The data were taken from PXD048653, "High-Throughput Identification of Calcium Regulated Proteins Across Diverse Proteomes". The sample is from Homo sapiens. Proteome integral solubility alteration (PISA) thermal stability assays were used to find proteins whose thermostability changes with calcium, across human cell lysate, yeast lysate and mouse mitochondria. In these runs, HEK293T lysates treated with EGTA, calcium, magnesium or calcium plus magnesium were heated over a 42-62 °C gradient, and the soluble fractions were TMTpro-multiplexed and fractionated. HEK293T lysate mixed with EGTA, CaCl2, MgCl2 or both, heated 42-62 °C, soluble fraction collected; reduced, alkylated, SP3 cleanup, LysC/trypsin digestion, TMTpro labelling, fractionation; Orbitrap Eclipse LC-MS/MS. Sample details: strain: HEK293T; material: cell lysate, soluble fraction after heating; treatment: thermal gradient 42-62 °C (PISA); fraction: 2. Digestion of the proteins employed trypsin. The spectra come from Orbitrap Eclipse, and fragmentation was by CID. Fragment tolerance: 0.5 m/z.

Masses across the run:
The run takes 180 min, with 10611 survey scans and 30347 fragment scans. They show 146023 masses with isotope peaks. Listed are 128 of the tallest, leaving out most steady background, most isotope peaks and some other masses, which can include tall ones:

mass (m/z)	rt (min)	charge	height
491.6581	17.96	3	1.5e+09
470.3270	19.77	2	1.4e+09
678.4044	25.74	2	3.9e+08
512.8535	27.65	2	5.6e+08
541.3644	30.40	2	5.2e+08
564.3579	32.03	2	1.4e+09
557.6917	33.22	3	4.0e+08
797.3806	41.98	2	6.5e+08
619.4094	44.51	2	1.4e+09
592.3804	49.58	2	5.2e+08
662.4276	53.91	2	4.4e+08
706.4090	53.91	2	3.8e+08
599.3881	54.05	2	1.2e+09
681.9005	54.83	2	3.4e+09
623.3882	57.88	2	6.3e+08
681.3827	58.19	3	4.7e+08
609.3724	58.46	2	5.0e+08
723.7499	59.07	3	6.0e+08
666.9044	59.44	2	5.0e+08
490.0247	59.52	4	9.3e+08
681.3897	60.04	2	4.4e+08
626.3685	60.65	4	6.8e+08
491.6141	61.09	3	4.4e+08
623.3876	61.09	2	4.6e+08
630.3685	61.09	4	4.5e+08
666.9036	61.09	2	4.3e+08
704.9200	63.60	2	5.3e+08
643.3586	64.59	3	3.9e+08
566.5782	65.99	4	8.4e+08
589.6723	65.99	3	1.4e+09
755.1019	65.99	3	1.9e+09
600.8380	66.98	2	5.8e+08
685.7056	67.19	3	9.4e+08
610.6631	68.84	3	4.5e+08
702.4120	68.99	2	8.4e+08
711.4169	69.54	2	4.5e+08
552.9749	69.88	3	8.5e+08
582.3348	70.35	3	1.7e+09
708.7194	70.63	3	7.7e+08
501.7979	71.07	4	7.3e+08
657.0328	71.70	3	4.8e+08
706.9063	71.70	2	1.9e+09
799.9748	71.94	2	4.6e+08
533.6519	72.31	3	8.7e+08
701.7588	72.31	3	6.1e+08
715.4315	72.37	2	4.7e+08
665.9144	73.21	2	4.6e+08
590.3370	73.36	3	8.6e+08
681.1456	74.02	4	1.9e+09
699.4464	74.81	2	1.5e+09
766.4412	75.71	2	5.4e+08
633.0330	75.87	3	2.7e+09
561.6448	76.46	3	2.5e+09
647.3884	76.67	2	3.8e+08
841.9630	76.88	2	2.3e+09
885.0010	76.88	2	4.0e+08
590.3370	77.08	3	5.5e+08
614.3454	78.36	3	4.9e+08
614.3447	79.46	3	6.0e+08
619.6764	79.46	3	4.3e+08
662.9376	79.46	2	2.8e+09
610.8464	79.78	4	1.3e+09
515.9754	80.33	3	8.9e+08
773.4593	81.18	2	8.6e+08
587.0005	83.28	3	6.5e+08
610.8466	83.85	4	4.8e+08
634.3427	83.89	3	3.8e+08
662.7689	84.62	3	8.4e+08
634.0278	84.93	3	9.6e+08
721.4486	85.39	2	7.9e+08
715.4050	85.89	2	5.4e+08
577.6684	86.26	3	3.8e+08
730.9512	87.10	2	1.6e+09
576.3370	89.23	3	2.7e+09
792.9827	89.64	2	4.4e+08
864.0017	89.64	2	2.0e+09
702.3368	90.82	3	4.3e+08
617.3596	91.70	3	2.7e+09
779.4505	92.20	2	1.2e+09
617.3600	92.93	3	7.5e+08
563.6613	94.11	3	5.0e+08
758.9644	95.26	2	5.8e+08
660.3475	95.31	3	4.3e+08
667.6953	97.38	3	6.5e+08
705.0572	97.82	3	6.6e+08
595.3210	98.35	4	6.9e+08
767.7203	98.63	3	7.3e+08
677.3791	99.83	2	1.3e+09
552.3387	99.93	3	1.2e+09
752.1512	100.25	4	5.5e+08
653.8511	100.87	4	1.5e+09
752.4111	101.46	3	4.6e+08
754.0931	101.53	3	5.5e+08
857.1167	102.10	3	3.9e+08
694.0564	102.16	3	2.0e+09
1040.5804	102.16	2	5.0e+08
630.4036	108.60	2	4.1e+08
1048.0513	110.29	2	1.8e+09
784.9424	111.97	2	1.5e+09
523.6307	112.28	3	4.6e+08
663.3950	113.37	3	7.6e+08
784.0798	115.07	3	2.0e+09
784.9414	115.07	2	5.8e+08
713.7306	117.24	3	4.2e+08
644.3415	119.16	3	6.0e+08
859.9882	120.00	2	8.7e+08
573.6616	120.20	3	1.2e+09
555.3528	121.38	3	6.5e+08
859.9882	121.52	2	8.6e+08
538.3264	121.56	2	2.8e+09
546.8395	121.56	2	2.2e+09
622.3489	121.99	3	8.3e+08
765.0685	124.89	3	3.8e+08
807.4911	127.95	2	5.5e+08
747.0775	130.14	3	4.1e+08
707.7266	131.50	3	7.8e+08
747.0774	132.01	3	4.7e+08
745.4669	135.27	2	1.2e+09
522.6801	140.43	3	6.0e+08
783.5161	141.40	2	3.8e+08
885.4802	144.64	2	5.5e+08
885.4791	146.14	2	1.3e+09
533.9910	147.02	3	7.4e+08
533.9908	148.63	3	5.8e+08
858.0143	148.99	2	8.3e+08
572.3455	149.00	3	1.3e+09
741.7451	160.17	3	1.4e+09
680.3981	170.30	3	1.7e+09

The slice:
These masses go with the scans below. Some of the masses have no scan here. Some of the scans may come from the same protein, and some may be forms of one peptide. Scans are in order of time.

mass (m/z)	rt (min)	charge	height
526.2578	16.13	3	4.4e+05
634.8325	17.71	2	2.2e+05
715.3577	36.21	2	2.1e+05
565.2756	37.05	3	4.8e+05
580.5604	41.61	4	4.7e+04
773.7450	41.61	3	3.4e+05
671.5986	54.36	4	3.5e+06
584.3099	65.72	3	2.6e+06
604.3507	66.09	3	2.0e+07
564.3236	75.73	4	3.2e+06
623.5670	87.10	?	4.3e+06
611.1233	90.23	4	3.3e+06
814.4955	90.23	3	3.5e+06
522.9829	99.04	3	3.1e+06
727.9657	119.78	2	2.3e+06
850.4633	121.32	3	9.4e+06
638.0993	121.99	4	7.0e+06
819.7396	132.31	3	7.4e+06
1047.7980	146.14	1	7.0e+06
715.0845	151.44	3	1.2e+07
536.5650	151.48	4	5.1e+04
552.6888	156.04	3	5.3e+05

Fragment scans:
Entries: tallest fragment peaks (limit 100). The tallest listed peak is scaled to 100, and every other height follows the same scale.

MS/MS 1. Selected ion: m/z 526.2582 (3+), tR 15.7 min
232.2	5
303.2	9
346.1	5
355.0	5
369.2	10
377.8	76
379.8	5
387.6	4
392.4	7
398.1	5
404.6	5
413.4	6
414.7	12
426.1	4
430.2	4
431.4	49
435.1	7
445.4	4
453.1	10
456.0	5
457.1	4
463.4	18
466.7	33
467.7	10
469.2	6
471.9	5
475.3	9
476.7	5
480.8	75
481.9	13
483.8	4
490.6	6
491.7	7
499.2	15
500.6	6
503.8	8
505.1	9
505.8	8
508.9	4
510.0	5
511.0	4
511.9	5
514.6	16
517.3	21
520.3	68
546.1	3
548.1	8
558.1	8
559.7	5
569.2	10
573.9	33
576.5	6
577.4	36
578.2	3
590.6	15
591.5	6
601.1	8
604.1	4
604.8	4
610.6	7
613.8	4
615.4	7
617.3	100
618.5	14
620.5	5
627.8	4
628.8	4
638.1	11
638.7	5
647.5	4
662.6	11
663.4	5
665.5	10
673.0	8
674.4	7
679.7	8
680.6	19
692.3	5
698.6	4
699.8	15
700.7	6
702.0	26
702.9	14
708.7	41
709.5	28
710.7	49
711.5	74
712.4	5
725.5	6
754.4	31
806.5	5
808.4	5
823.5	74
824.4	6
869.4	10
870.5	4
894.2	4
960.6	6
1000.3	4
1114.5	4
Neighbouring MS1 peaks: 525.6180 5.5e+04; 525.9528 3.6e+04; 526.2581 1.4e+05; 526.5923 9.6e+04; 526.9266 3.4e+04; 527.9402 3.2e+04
Match: [TMTpro]-SANMDHWQQR - 99%
From: Methionine adenosyltransferase 2 subunit beta (MAT2B, Q9NZL9)
Peak labels: {"y2": 303.2, "y5++": 377.8, "b1": 392.4, "y3": 431.4, "b2": 463.4, "b6++": 480.8, "parent-H2O+++": 520.3, "b7++": 573.9, "b3": 577.4, "b3 iso1": 578.2, "y4": 617.3, "y4 iso1": 618.5, "b8++": 638.1, "b9++": 702.0, "y5": 754.4, "b5": 823.5, "b5 iso1": 824.4, "y6": 869.4, "y6 iso1": 870.5, "b6": 960.6, "y8": 1114.5}

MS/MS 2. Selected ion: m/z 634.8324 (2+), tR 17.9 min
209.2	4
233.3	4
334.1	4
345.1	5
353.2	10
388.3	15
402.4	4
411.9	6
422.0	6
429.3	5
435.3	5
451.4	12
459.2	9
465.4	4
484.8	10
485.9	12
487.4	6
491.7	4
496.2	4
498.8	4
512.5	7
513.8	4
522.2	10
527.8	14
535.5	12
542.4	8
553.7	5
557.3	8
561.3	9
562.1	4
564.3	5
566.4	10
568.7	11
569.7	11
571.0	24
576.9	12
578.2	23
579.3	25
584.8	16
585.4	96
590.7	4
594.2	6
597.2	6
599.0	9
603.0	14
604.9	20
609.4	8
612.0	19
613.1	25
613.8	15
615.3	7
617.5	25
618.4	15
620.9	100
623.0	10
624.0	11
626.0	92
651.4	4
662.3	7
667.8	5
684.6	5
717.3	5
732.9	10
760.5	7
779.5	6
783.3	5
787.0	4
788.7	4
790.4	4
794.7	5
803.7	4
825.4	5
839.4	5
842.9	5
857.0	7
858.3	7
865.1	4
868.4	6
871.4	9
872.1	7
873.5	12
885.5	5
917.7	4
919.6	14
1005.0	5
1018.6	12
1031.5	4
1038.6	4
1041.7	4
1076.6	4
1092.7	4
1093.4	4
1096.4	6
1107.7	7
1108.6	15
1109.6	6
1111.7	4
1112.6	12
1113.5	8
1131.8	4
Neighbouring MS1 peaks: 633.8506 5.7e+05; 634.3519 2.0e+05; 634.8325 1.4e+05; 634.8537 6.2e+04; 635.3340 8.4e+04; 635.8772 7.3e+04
Match: no peptide assigned

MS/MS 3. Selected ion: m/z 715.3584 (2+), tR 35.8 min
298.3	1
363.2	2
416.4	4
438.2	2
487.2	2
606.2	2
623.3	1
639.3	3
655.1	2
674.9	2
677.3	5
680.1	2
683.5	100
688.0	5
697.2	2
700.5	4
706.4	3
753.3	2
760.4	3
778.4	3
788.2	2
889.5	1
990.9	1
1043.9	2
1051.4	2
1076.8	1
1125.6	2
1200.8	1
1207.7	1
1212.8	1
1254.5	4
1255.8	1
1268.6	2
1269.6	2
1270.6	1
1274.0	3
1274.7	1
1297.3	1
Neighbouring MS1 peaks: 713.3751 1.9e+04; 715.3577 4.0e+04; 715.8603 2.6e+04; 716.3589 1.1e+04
Match: [TMTpro]-ATEATAM[Oxidation]AMGR - 55%; or [TMTpro]-ATEATAMAM[Oxidation]GR - 30%
From: Transcriptional repressor p66-alpha (GATAD2A, Q86YP4)
Peak labels, taking the likeliest candidate: {"b3": 606.2, "b4": 677.3, "parent-H2O++": 706.4, "y7": 753.3, "b5-H2O": 760.4, "b5": 778.4}

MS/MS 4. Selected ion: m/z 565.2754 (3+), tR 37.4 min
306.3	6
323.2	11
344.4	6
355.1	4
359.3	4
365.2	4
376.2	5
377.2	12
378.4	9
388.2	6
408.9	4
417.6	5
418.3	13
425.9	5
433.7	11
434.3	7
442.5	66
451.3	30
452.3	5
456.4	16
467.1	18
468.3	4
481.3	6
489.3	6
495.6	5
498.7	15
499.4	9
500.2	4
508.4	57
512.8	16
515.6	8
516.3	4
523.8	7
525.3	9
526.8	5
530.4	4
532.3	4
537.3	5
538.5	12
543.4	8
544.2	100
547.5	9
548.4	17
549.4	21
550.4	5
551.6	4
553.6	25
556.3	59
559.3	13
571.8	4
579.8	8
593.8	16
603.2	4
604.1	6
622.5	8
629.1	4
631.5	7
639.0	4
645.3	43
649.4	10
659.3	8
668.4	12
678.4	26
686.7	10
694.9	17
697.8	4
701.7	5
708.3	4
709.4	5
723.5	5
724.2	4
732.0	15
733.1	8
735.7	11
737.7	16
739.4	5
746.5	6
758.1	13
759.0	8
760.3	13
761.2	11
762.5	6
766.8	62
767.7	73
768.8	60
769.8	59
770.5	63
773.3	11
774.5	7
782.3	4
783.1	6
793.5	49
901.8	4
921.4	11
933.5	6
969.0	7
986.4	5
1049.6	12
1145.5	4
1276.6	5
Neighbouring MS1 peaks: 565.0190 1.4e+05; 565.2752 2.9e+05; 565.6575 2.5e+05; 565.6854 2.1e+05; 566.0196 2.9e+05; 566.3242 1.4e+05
Match: [TMTpro]-LMEDQQHMAMR - 99%
From: MHC class II regulatory factor RFX1 (RFX1, P22670)
Peak labels: {"y2": 306.3, "y5++": 323.2, "y3-H2O": 359.3, "y3": 377.2, "b1": 418.3, "y7++": 451.3, "y4 or y8++": 508.4, "b6++": 525.3, "b2": 549.4, "b2 iso1": 550.4, "parent-H2O+++": 559.3, "b7++": 593.8, "y10++": 639.0, "y5": 645.3, "b3": 678.4, "b9++": 694.9, "b10++": 760.3, "y6": 773.3, "b4": 793.5, "b5": 921.4, "b6": 1049.6, "y9": 1145.5, "y10": 1276.6}

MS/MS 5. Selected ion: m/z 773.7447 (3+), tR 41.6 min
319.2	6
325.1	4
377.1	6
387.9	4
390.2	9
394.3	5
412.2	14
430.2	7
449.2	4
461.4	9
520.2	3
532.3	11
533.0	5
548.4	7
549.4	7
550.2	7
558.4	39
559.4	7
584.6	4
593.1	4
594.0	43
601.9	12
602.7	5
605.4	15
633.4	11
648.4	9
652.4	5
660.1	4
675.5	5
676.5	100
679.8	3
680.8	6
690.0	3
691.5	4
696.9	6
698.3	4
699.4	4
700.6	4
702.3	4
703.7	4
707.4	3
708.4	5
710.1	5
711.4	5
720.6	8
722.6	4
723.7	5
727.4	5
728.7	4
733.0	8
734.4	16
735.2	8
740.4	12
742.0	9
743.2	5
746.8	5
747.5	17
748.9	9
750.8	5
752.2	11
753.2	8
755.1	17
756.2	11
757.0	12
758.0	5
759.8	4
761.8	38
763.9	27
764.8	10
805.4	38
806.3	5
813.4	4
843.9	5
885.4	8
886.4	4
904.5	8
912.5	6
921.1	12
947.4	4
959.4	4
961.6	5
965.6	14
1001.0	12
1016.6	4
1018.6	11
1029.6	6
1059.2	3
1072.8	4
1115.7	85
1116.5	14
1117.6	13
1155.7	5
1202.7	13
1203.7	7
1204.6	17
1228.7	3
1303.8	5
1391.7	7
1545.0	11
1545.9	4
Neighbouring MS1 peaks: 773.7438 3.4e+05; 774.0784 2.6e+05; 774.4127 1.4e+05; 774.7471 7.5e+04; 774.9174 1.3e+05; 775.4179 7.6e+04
Match: [TMTpro]-GSVGAVPSGTSPGGVATTAAAGSR - 99%
From: NF-X1-type zinc finger protein NFXL1 (NFXL1, Q6ZNB6)
Peak labels: {"y3": 319.2, "y4": 390.2, "b2": 449.2, "y5": 461.4, "y6": 532.3, "b3": 548.4, "y13++": 558.4, "y14++": 601.9, "b4": 605.4, "y7": 633.4, "a5": 648.4, "y15++": 652.4, "b5": 676.5, "y16++": 680.8, "b14++": 708.4, "y8": 734.4, "y8 iso1": 735.2, "a6": 747.5, "b15-H2O++": 748.9, "y18-H2O++": 763.9, "y9": 805.4, "y9 iso1": 806.3, "y10": 904.5, "b19-H2O++": 921.1, "y11": 961.6, "b20++": 965.6, "b21++": 1001.0, "b9": 1016.6, "y12": 1018.6, "b22++": 1029.6, "y13": 1115.7, "y13 iso1": 1116.5, "y14": 1202.7, "y14 iso1": 1203.7, "b11": 1204.6, "y15": 1303.8}

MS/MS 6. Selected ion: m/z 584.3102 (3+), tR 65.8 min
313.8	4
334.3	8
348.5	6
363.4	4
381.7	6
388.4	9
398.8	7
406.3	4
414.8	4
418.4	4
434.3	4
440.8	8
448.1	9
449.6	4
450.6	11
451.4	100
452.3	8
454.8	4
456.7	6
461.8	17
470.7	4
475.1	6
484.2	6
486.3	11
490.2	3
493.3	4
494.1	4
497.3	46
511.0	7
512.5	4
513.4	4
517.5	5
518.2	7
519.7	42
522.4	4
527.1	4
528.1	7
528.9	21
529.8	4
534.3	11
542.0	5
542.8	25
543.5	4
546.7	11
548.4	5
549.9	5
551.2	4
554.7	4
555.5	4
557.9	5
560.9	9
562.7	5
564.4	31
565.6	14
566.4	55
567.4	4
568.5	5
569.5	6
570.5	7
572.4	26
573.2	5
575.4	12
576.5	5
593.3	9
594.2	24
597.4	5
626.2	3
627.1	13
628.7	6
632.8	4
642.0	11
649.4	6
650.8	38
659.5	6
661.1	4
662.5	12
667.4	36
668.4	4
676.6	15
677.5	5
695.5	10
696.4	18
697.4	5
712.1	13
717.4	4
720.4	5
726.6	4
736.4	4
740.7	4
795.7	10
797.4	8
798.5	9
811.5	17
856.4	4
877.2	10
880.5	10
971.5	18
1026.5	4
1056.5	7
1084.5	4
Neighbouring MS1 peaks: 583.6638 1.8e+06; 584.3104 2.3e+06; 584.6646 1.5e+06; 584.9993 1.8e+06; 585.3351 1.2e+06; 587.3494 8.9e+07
Match: [TMTpro]-EYVDC[Carbamidomethyl]LTDK[TMTpro] - 99%
From: Interferon-related developmental regulator 2 (IFRD2, Q12894)
Peak labels: {"y1": 451.4, "y1 iso1": 452.3, "y5-H2O++": 461.8, "b5++": 486.3, "b6++": 542.8, "y2-H2O": 548.4, "y2": 566.4, "y2 iso1": 567.4, "b7++": 593.3, "b2": 597.4, "b8-H2O++": 642.0, "y3-H2O": 649.4, "b8++": 650.8, "y3": 667.4, "b3": 696.4, "b3 iso1": 697.4, "b4": 811.5, "b5": 971.5, "b6": 1084.5}

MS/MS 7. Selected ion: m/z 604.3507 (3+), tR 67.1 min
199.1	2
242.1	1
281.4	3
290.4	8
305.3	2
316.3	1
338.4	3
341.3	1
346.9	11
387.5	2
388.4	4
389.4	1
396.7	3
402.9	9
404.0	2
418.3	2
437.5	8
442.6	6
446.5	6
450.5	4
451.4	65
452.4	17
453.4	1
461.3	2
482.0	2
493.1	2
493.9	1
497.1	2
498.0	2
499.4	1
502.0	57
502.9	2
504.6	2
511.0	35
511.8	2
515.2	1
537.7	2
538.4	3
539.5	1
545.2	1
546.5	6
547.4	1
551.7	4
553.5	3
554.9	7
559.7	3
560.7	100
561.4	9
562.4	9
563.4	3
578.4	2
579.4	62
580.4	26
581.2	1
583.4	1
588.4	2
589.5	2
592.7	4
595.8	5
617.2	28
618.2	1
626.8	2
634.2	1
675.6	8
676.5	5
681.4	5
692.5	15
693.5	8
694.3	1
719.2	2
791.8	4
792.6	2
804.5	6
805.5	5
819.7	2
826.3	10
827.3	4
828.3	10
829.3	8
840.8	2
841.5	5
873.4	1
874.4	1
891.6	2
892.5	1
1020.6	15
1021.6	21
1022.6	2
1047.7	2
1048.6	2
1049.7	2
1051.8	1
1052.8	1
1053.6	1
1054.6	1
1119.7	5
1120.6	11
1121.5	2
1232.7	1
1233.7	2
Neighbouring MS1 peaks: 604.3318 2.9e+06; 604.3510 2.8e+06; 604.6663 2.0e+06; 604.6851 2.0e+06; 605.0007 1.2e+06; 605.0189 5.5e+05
Match: [TMTpro]-LQEESEVLQK[TMTpro] - 99%
From: Queuine tRNA-ribosyltransferase accessory subunit 2 (QTRT2, Q9H974)
Peak labels: {"y2++": 290.4, "y3++": 346.9, "b4++": 402.9, "b1": 418.3, "b5-H2O++": 437.5, "y1": 451.4, "y1 iso1": 452.4, "b6-H2O++": 502.0, "b6++": 511.0, "b2": 546.5, "b2 iso1": 547.4, "b7++": 560.7, "y2": 579.4, "y2 iso1": 580.4, "b8++": 617.2, "y3": 692.5, "y3 iso1": 693.5, "b4": 804.5, "b6": 1020.6, "b7": 1119.7}

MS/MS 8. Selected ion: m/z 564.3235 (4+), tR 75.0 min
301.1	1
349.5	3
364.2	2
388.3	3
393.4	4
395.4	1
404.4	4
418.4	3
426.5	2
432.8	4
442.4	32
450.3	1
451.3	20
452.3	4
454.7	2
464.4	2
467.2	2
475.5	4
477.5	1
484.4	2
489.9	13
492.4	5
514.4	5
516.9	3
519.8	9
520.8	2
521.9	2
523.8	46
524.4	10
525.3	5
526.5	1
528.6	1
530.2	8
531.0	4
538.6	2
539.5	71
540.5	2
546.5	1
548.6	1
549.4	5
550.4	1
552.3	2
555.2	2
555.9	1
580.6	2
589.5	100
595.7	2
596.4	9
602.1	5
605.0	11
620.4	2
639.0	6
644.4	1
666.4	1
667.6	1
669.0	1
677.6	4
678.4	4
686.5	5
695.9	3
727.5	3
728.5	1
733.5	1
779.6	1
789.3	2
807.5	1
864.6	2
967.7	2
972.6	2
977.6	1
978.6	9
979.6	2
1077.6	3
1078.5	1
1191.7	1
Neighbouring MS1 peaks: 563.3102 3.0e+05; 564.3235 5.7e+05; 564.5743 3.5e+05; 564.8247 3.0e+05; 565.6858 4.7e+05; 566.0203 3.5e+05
Match: [TMTpro]-LMEEGNVMYK[TMTpro]K[TMTpro] - 99%
From: Protein TANC1 (TANC1, Q9C0D5)
Peak labels: {"b1": 418.4, "b5++": 432.8, "y2++": 442.4, "y1": 451.3, "y1 iso1": 452.3, "b6++": 489.9, "y3++": 523.8, "b7++": 539.5, "b2": 549.4, "b2 iso1": 550.4, "y4++": 589.5, "b8++": 605.0, "y5++": 639.0, "b9++": 686.5, "y6++": 695.9, "b6": 978.6, "b6 iso1": 979.6, "b7": 1077.6, "b7 iso1": 1078.5}

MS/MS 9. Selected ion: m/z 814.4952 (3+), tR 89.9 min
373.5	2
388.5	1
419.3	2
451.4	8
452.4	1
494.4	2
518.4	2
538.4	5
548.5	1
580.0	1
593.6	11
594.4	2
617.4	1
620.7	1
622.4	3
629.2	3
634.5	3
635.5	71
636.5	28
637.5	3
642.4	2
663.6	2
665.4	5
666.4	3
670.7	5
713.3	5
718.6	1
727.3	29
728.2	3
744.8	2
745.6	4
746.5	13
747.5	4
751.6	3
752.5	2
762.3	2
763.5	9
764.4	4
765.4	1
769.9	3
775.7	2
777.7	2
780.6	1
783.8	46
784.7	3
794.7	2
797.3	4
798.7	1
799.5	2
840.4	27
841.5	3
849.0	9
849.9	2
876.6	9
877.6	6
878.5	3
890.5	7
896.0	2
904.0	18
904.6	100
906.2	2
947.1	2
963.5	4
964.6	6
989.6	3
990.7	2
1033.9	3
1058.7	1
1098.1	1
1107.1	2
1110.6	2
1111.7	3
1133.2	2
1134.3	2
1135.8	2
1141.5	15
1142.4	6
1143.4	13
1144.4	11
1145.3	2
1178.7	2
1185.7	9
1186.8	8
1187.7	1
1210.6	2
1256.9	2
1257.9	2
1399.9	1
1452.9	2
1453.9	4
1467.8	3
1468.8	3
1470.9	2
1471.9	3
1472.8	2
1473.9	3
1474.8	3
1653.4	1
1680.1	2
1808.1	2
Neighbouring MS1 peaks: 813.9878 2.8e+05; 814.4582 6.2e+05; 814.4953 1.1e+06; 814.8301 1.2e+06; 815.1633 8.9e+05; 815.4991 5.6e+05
Match: [TMTpro]-SLREPVAQPGLLLQPSK[TMTpro] - 99%
From: Protein TANC1 (TANC1, Q9C0D5)
Peak labels: {"y1": 451.4, "y1 iso1": 452.4, "y2": 538.4, "b8++": 593.6, "y9++": 629.2, "y3": 635.5, "y3 iso1": 636.5, "b11++": 727.3, "y4-H2O": 745.6, "y4-NH3": 746.5, "y4-NH3 iso1": 747.5, "y4": 763.5, "y4 iso1": 764.4, "b12++": 783.8, "b13++": 840.4, "y5": 876.6, "y5 iso1": 877.6, "b14++": 904.0, "y6": 989.6, "y6 iso1": 990.7, "b8": 1185.7, "b8 iso1": 1186.8, "y9": 1256.9, "b11": 1452.9}

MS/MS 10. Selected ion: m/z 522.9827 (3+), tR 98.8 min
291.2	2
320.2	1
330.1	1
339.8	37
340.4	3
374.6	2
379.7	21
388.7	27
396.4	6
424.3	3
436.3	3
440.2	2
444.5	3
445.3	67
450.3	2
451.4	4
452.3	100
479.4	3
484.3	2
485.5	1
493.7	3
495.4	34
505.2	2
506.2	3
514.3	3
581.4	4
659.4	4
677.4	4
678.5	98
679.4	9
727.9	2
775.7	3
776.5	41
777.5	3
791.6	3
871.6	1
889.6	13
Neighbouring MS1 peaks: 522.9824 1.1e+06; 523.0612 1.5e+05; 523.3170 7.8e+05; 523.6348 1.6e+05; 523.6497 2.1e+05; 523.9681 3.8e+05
Match: [TMTpro]-MPGSVIPPPLVR - 99%
From: Transcriptional repressor p66-alpha (GATAD2A, Q86YP4)
Peak labels: {"y5++": 291.2, "y6++": 339.8, "b5-H2O++": 379.7, "b5++": 388.7, "y7++": 396.4, "b1": 436.3, "b6++": 445.3, "y4": 484.3, "y5": 581.4, "b4-H2O": 659.4, "b4": 677.4, "y6": 678.5, "y6 iso1": 679.4, "b5": 776.5, "b5 iso1": 777.5, "y7": 791.6, "b6": 889.6}

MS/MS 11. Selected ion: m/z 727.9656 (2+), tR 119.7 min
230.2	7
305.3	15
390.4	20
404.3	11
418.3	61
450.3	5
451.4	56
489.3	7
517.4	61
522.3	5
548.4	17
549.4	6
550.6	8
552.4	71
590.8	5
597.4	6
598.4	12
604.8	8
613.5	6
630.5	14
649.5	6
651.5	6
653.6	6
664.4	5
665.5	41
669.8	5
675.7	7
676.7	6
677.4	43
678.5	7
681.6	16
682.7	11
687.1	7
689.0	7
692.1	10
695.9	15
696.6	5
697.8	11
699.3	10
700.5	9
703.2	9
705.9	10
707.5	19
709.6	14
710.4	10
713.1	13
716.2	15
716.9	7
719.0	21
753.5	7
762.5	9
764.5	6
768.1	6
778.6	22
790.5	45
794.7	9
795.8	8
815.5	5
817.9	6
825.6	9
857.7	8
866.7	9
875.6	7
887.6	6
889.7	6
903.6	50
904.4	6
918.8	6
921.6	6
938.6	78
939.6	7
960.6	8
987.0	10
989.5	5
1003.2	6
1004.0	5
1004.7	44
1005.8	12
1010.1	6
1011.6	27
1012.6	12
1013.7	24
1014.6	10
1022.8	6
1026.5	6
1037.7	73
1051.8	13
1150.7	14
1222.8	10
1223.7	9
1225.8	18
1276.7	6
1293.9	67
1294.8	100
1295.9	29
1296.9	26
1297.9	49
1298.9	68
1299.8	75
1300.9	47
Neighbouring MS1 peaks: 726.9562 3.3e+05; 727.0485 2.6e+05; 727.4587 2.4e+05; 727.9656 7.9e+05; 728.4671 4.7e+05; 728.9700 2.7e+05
Match: [TMTpro]-LVC[Carbamidomethyl]LLTK[TMTpro] - 99%
From: Protein TANC1 (TANC1, Q9C0D5)
Peak labels: {"a1": 390.4, "b1": 418.3, "y1": 451.4, "b2": 517.4, "y2": 552.4, "a3": 649.5, "y3": 665.5, "b3": 677.4, "b3 iso1": 678.5, "parent-H2O++": 719.0, "a4": 762.5, "y4": 778.6, "b4": 790.5, "a5": 875.6, "b5": 903.6, "y5-NH3": 921.6, "y5": 938.6, "y5 iso1": 939.6, "b6": 1004.7, "b6 iso1": 1005.8, "y6": 1037.7}

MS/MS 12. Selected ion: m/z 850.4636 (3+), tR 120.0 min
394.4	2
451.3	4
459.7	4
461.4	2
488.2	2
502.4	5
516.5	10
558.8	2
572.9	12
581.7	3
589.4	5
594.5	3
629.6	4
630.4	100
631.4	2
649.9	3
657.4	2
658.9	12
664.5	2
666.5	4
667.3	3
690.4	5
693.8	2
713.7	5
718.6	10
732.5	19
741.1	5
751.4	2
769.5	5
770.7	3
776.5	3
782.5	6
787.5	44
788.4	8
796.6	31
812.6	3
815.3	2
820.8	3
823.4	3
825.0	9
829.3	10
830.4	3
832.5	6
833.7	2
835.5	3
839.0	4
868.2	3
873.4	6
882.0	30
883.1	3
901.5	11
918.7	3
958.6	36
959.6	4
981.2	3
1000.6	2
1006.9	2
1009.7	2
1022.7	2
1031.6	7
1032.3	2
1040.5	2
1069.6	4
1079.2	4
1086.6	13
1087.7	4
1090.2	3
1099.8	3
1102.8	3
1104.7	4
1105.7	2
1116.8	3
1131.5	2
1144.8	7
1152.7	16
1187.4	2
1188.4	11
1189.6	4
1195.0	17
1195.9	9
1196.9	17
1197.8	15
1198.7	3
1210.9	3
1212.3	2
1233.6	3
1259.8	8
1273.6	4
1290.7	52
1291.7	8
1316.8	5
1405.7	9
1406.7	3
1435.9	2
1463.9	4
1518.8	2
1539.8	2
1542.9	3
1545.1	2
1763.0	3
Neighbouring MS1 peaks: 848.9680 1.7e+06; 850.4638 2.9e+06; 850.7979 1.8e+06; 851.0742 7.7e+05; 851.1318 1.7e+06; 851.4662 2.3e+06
Match: [TMTpro]-RPVGGFLLDGFQGNPTTLEAR - 99%
From: Queuine tRNA-ribosyltransferase accessory subunit 2 (QTRT2, Q9H974)
Peak labels: {"b1": 461.4, "b7++": 516.5, "b8++": 572.9, "y5": 589.4, "a3": 629.6, "b9++": 630.4, "b3": 657.4, "b10++": 658.9, "y6": 690.4, "b11++": 732.5, "y7-H2O": 769.5, "y7": 787.5, "y7 iso1": 788.4, "b12++": 796.6, "b13++": 825.0, "b14++": 882.0, "y8": 901.5, "y9": 958.6, "y9 iso1": 959.6, "b16++": 981.2, "y10-NH3": 1069.6, "y10": 1086.6, "y10 iso1": 1087.7, "b8": 1144.8, "b19++": 1152.7, "b20++": 1188.4, "y11": 1233.6, "b9": 1259.8, "y12": 1290.7, "y12 iso1": 1291.7, "b10": 1316.8, "y13": 1405.7, "y13 iso1": 1406.7, "b11": 1463.9, "y14": 1518.8, "b14": 1763.0}

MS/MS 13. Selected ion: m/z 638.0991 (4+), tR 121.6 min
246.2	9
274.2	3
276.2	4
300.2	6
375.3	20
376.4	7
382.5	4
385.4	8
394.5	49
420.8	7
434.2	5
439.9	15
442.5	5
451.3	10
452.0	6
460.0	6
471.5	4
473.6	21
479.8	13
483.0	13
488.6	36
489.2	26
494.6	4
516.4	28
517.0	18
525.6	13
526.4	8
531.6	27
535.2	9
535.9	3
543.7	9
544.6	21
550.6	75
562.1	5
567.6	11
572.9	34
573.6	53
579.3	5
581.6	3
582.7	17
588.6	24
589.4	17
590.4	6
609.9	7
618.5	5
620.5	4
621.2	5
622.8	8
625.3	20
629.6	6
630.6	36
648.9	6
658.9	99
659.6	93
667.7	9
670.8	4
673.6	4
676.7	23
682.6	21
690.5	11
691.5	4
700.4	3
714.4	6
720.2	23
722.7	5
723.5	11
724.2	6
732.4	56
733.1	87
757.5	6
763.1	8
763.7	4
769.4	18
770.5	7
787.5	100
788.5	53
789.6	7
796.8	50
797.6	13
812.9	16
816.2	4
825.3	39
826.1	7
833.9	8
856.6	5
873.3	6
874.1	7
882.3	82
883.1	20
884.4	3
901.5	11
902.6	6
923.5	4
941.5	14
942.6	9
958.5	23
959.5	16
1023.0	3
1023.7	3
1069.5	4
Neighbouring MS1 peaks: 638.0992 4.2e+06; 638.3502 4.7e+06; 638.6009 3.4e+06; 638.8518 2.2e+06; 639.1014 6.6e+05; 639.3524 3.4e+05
Same neutral mass as scan 12, at another charge, but 2 min later. Recurring here: scan 12's b11++, b12++, b13++, b14++, y6, y7, y8 and y9.
Match: [TMTpro]-RPVGGFLLDGFQGNPTTLEAR - 99%
From: Queuine tRNA-ribosyltransferase accessory subunit 2 (QTRT2, Q9H974)
Peak labels: {"y2": 246.2, "y3": 375.3, "y3 iso1": 376.4, "y7++": 394.5, "y9++": 479.8, "y4": 488.6, "b7++": 516.4, "y10++": 543.7, "b8++": 572.9, "a3": 629.6, "b9++": 630.6, "b10++": 658.9, "y6": 690.5, "y6 iso1": 691.5, "b11-H2O++": 723.5, "b11++": 732.4, "y7-H2O": 769.4, "y7": 787.5, "y7 iso1": 788.5, "b12++": 796.8, "b13++": 825.3, "b14++": 882.3, "y8": 901.5, "y8 iso1": 902.6, "y9-NH3": 941.5, "y9-NH3 iso1": 942.6, "y9": 958.5, "y9 iso1": 959.5}

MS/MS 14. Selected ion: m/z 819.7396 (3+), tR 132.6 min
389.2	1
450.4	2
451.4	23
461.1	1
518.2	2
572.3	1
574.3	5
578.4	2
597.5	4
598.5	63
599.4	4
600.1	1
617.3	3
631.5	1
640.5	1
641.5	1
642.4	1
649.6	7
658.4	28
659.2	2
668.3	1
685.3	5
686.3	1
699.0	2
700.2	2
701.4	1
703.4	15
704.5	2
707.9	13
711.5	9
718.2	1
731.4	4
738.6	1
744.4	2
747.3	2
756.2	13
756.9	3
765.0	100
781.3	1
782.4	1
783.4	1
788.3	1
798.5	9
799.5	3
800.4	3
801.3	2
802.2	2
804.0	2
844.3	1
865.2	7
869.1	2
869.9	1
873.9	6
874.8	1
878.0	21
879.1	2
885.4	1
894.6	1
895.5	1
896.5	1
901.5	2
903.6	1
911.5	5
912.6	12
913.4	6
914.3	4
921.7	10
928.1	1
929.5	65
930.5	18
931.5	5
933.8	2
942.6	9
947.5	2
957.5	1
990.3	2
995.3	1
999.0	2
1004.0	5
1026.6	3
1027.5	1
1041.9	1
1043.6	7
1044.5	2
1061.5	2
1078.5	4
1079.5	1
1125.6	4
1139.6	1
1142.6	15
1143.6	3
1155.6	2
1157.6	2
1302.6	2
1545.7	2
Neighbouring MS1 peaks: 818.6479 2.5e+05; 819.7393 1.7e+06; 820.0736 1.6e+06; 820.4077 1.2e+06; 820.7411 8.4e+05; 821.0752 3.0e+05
Match: GQC[Carbamidomethyl]DLELINVC[Carbamidomethyl]NENSLFK[TMTpro] - 99%
From: Clathrin heavy chain 1 (CLTC, Q00610)
Peak labels: {"y1": 451.4, "b5": 574.3, "y7++": 578.4, "y2": 598.5, "y2 iso1": 599.4, "y8++": 658.4, "b6-H2O": 685.3, "b6-H2O iso1": 686.3, "y9-H2O++": 699.0, "b6": 703.4, "b6 iso1": 704.5, "y9++": 707.9, "y3": 711.5, "y10-H2O++": 756.2, "y10++": 765.0, "y4": 798.5, "b15++": 873.9, "y12++": 878.0, "b8-H2O": 911.5, "y5": 912.6, "y5 iso1": 913.4, "b16-H2O++": 921.7, "b8": 929.5, "y13++": 942.6, "y14++": 999.0, "b17++": 1004.0, "b9": 1043.6, "b9 iso1": 1044.5, "b10-NH3": 1125.6, "b10": 1142.6, "b10 iso1": 1143.6, "y7": 1155.6, "b11": 1302.6, "b13": 1545.7}

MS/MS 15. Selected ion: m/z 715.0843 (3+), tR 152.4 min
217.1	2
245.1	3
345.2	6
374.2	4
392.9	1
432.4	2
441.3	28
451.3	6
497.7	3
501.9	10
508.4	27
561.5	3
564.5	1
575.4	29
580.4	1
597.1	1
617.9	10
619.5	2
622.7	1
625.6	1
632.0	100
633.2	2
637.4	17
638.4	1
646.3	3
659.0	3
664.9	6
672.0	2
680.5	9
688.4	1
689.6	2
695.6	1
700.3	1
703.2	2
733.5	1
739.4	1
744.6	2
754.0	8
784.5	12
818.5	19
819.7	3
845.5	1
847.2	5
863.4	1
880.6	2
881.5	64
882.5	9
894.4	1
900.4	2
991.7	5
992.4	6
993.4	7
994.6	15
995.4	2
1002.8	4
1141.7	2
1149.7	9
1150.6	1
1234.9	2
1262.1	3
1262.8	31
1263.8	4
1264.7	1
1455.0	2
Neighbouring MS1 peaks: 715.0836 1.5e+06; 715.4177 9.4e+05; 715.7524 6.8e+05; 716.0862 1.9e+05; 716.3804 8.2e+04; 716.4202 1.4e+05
Match: [TMTpro]-RIDALEFLPFEGK[TMTpro] - 99%
From: tRNA (guanine(10)-N(2))-methyltransferase TRMT11 (TRMT11, Q7Z4G4)
Peak labels: {"b3++": 345.2, "y5++": 441.3, "y1": 451.3, "y6++": 497.7, "b6++": 501.9, "y2": 508.4, "b7++": 575.4, "y3-H2O": 619.5, "b8++": 632.0, "y3": 637.4, "y3 iso1": 638.4, "b9++": 680.5, "b10++": 754.0, "y4": 784.5, "b11++": 818.5, "b12++": 847.2, "y5": 881.5, "y5 iso1": 882.5, "y6": 994.6, "y6 iso1": 995.4, "b6": 1002.8, "y7": 1141.7, "b7": 1149.7, "b7 iso1": 1150.6, "b8": 1262.8, "b8 iso1": 1263.8, "y10": 1455.0}

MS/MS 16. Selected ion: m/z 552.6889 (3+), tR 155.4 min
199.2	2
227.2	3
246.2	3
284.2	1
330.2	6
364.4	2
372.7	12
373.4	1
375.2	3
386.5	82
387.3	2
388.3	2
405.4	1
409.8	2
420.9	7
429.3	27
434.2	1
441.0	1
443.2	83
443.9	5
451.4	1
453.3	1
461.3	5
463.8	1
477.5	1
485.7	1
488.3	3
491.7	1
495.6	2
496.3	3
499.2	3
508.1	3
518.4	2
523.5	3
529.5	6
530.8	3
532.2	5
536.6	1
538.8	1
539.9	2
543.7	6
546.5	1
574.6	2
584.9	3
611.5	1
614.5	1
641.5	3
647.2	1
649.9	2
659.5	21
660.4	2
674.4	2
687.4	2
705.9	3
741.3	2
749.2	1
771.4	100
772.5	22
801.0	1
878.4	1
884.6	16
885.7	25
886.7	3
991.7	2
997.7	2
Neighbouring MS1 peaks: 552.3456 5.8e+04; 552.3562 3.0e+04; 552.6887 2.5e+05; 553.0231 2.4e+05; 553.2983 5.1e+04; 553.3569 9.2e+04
Match: LK[TMTpro]LLLPWLEAR - 99%
From: Clathrin heavy chain 1 (CLTC, Q00610)
Peak labels: {"y2": 246.2, "b3++": 330.2, "y3": 375.2, "y6++": 386.5, "y7++ or b5++": 443.2, "y4": 488.3, "b7++": 584.9, "b3": 659.5, "b3 iso1": 660.4, "b9++": 705.9, "y6": 771.4, "y7": 884.6, "b5": 885.7, "b5 iso1": 886.7}

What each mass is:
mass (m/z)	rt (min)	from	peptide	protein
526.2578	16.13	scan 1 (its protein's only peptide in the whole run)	[TMTpro]-SANMDHWQQR	MAT2B (rests on one peptide)
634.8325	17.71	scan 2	no label	-
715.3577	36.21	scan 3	[TMTpro]-ATEATAM[Oxidation]AMGR (site uncertain)	GATAD2A
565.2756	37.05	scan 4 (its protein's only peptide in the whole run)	[TMTpro]-LMEDQQHMAMR	RFX1 (rests on one peptide)
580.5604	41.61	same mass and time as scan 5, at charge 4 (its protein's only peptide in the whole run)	[TMTpro]-GSVGAVPSGTSPGGVATTAAAGSR	NFXL1 (rests on one peptide)
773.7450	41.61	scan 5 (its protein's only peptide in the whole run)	[TMTpro]-GSVGAVPSGTSPGGVATTAAAGSR	NFXL1 (rests on one peptide)
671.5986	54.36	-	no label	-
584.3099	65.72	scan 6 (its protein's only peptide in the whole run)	[TMTpro]-EYVDC[Carbamidomethyl]LTDK[TMTpro]	IFRD2 (rests on one peptide)
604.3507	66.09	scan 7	[TMTpro]-LQEESEVLQK[TMTpro]	QTRT2
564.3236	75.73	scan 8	[TMTpro]-LMEEGNVMYK[TMTpro]K[TMTpro]	TANC1
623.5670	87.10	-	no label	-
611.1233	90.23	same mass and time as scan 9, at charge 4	[TMTpro]-SLREPVAQPGLLLQPSK[TMTpro]	TANC1
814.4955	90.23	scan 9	[TMTpro]-SLREPVAQPGLLLQPSK[TMTpro]	TANC1
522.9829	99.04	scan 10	[TMTpro]-MPGSVIPPPLVR	GATAD2A
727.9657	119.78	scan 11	[TMTpro]-LVC[Carbamidomethyl]LLTK[TMTpro]	TANC1
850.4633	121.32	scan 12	[TMTpro]-RPVGGFLLDGFQGNPTTLEAR	QTRT2
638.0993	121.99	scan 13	[TMTpro]-RPVGGFLLDGFQGNPTTLEAR	QTRT2
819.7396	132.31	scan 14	GQC[Carbamidomethyl]DLELINVC[Carbamidomethyl]NENSLFK[TMTpro]	CLTC
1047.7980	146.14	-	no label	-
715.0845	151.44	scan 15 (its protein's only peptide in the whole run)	[TMTpro]-RIDALEFLPFEGK[TMTpro]	TRMT11 (rests on one peptide)
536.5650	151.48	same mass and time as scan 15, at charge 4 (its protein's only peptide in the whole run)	[TMTpro]-RIDALEFLPFEGK[TMTpro]	TRMT11 (rests on one peptide)
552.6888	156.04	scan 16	LK[TMTpro]LLLPWLEAR	CLTC

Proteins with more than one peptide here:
- Scans 3 and 10: 2 peptides of Transcriptional repressor p66-alpha (GATAD2A, Q86YP4). These scans cover residues 63-73 and 214-225 of its 633 residues.
- Scans 7, 12 and 13: 2 peptides of Queuine tRNA-ribosyltransferase accessory subunit 2 (QTRT2, Q9H974). These scans cover residues 177-186 and 212-232 of its 415 residues.
- Scans 8, 9 and 11: 3 peptides of Protein TANC1 (TANC1, Q9C0D5). These scans cover residues 983-989, 1292-1302 and 1513-1529 of its 1861 residues.
- Scans 14 and 16: 2 peptides of Clathrin heavy chain 1 (CLTC, Q00610). These scans cover residues 855-865 and 924-941 of its 1675 residues.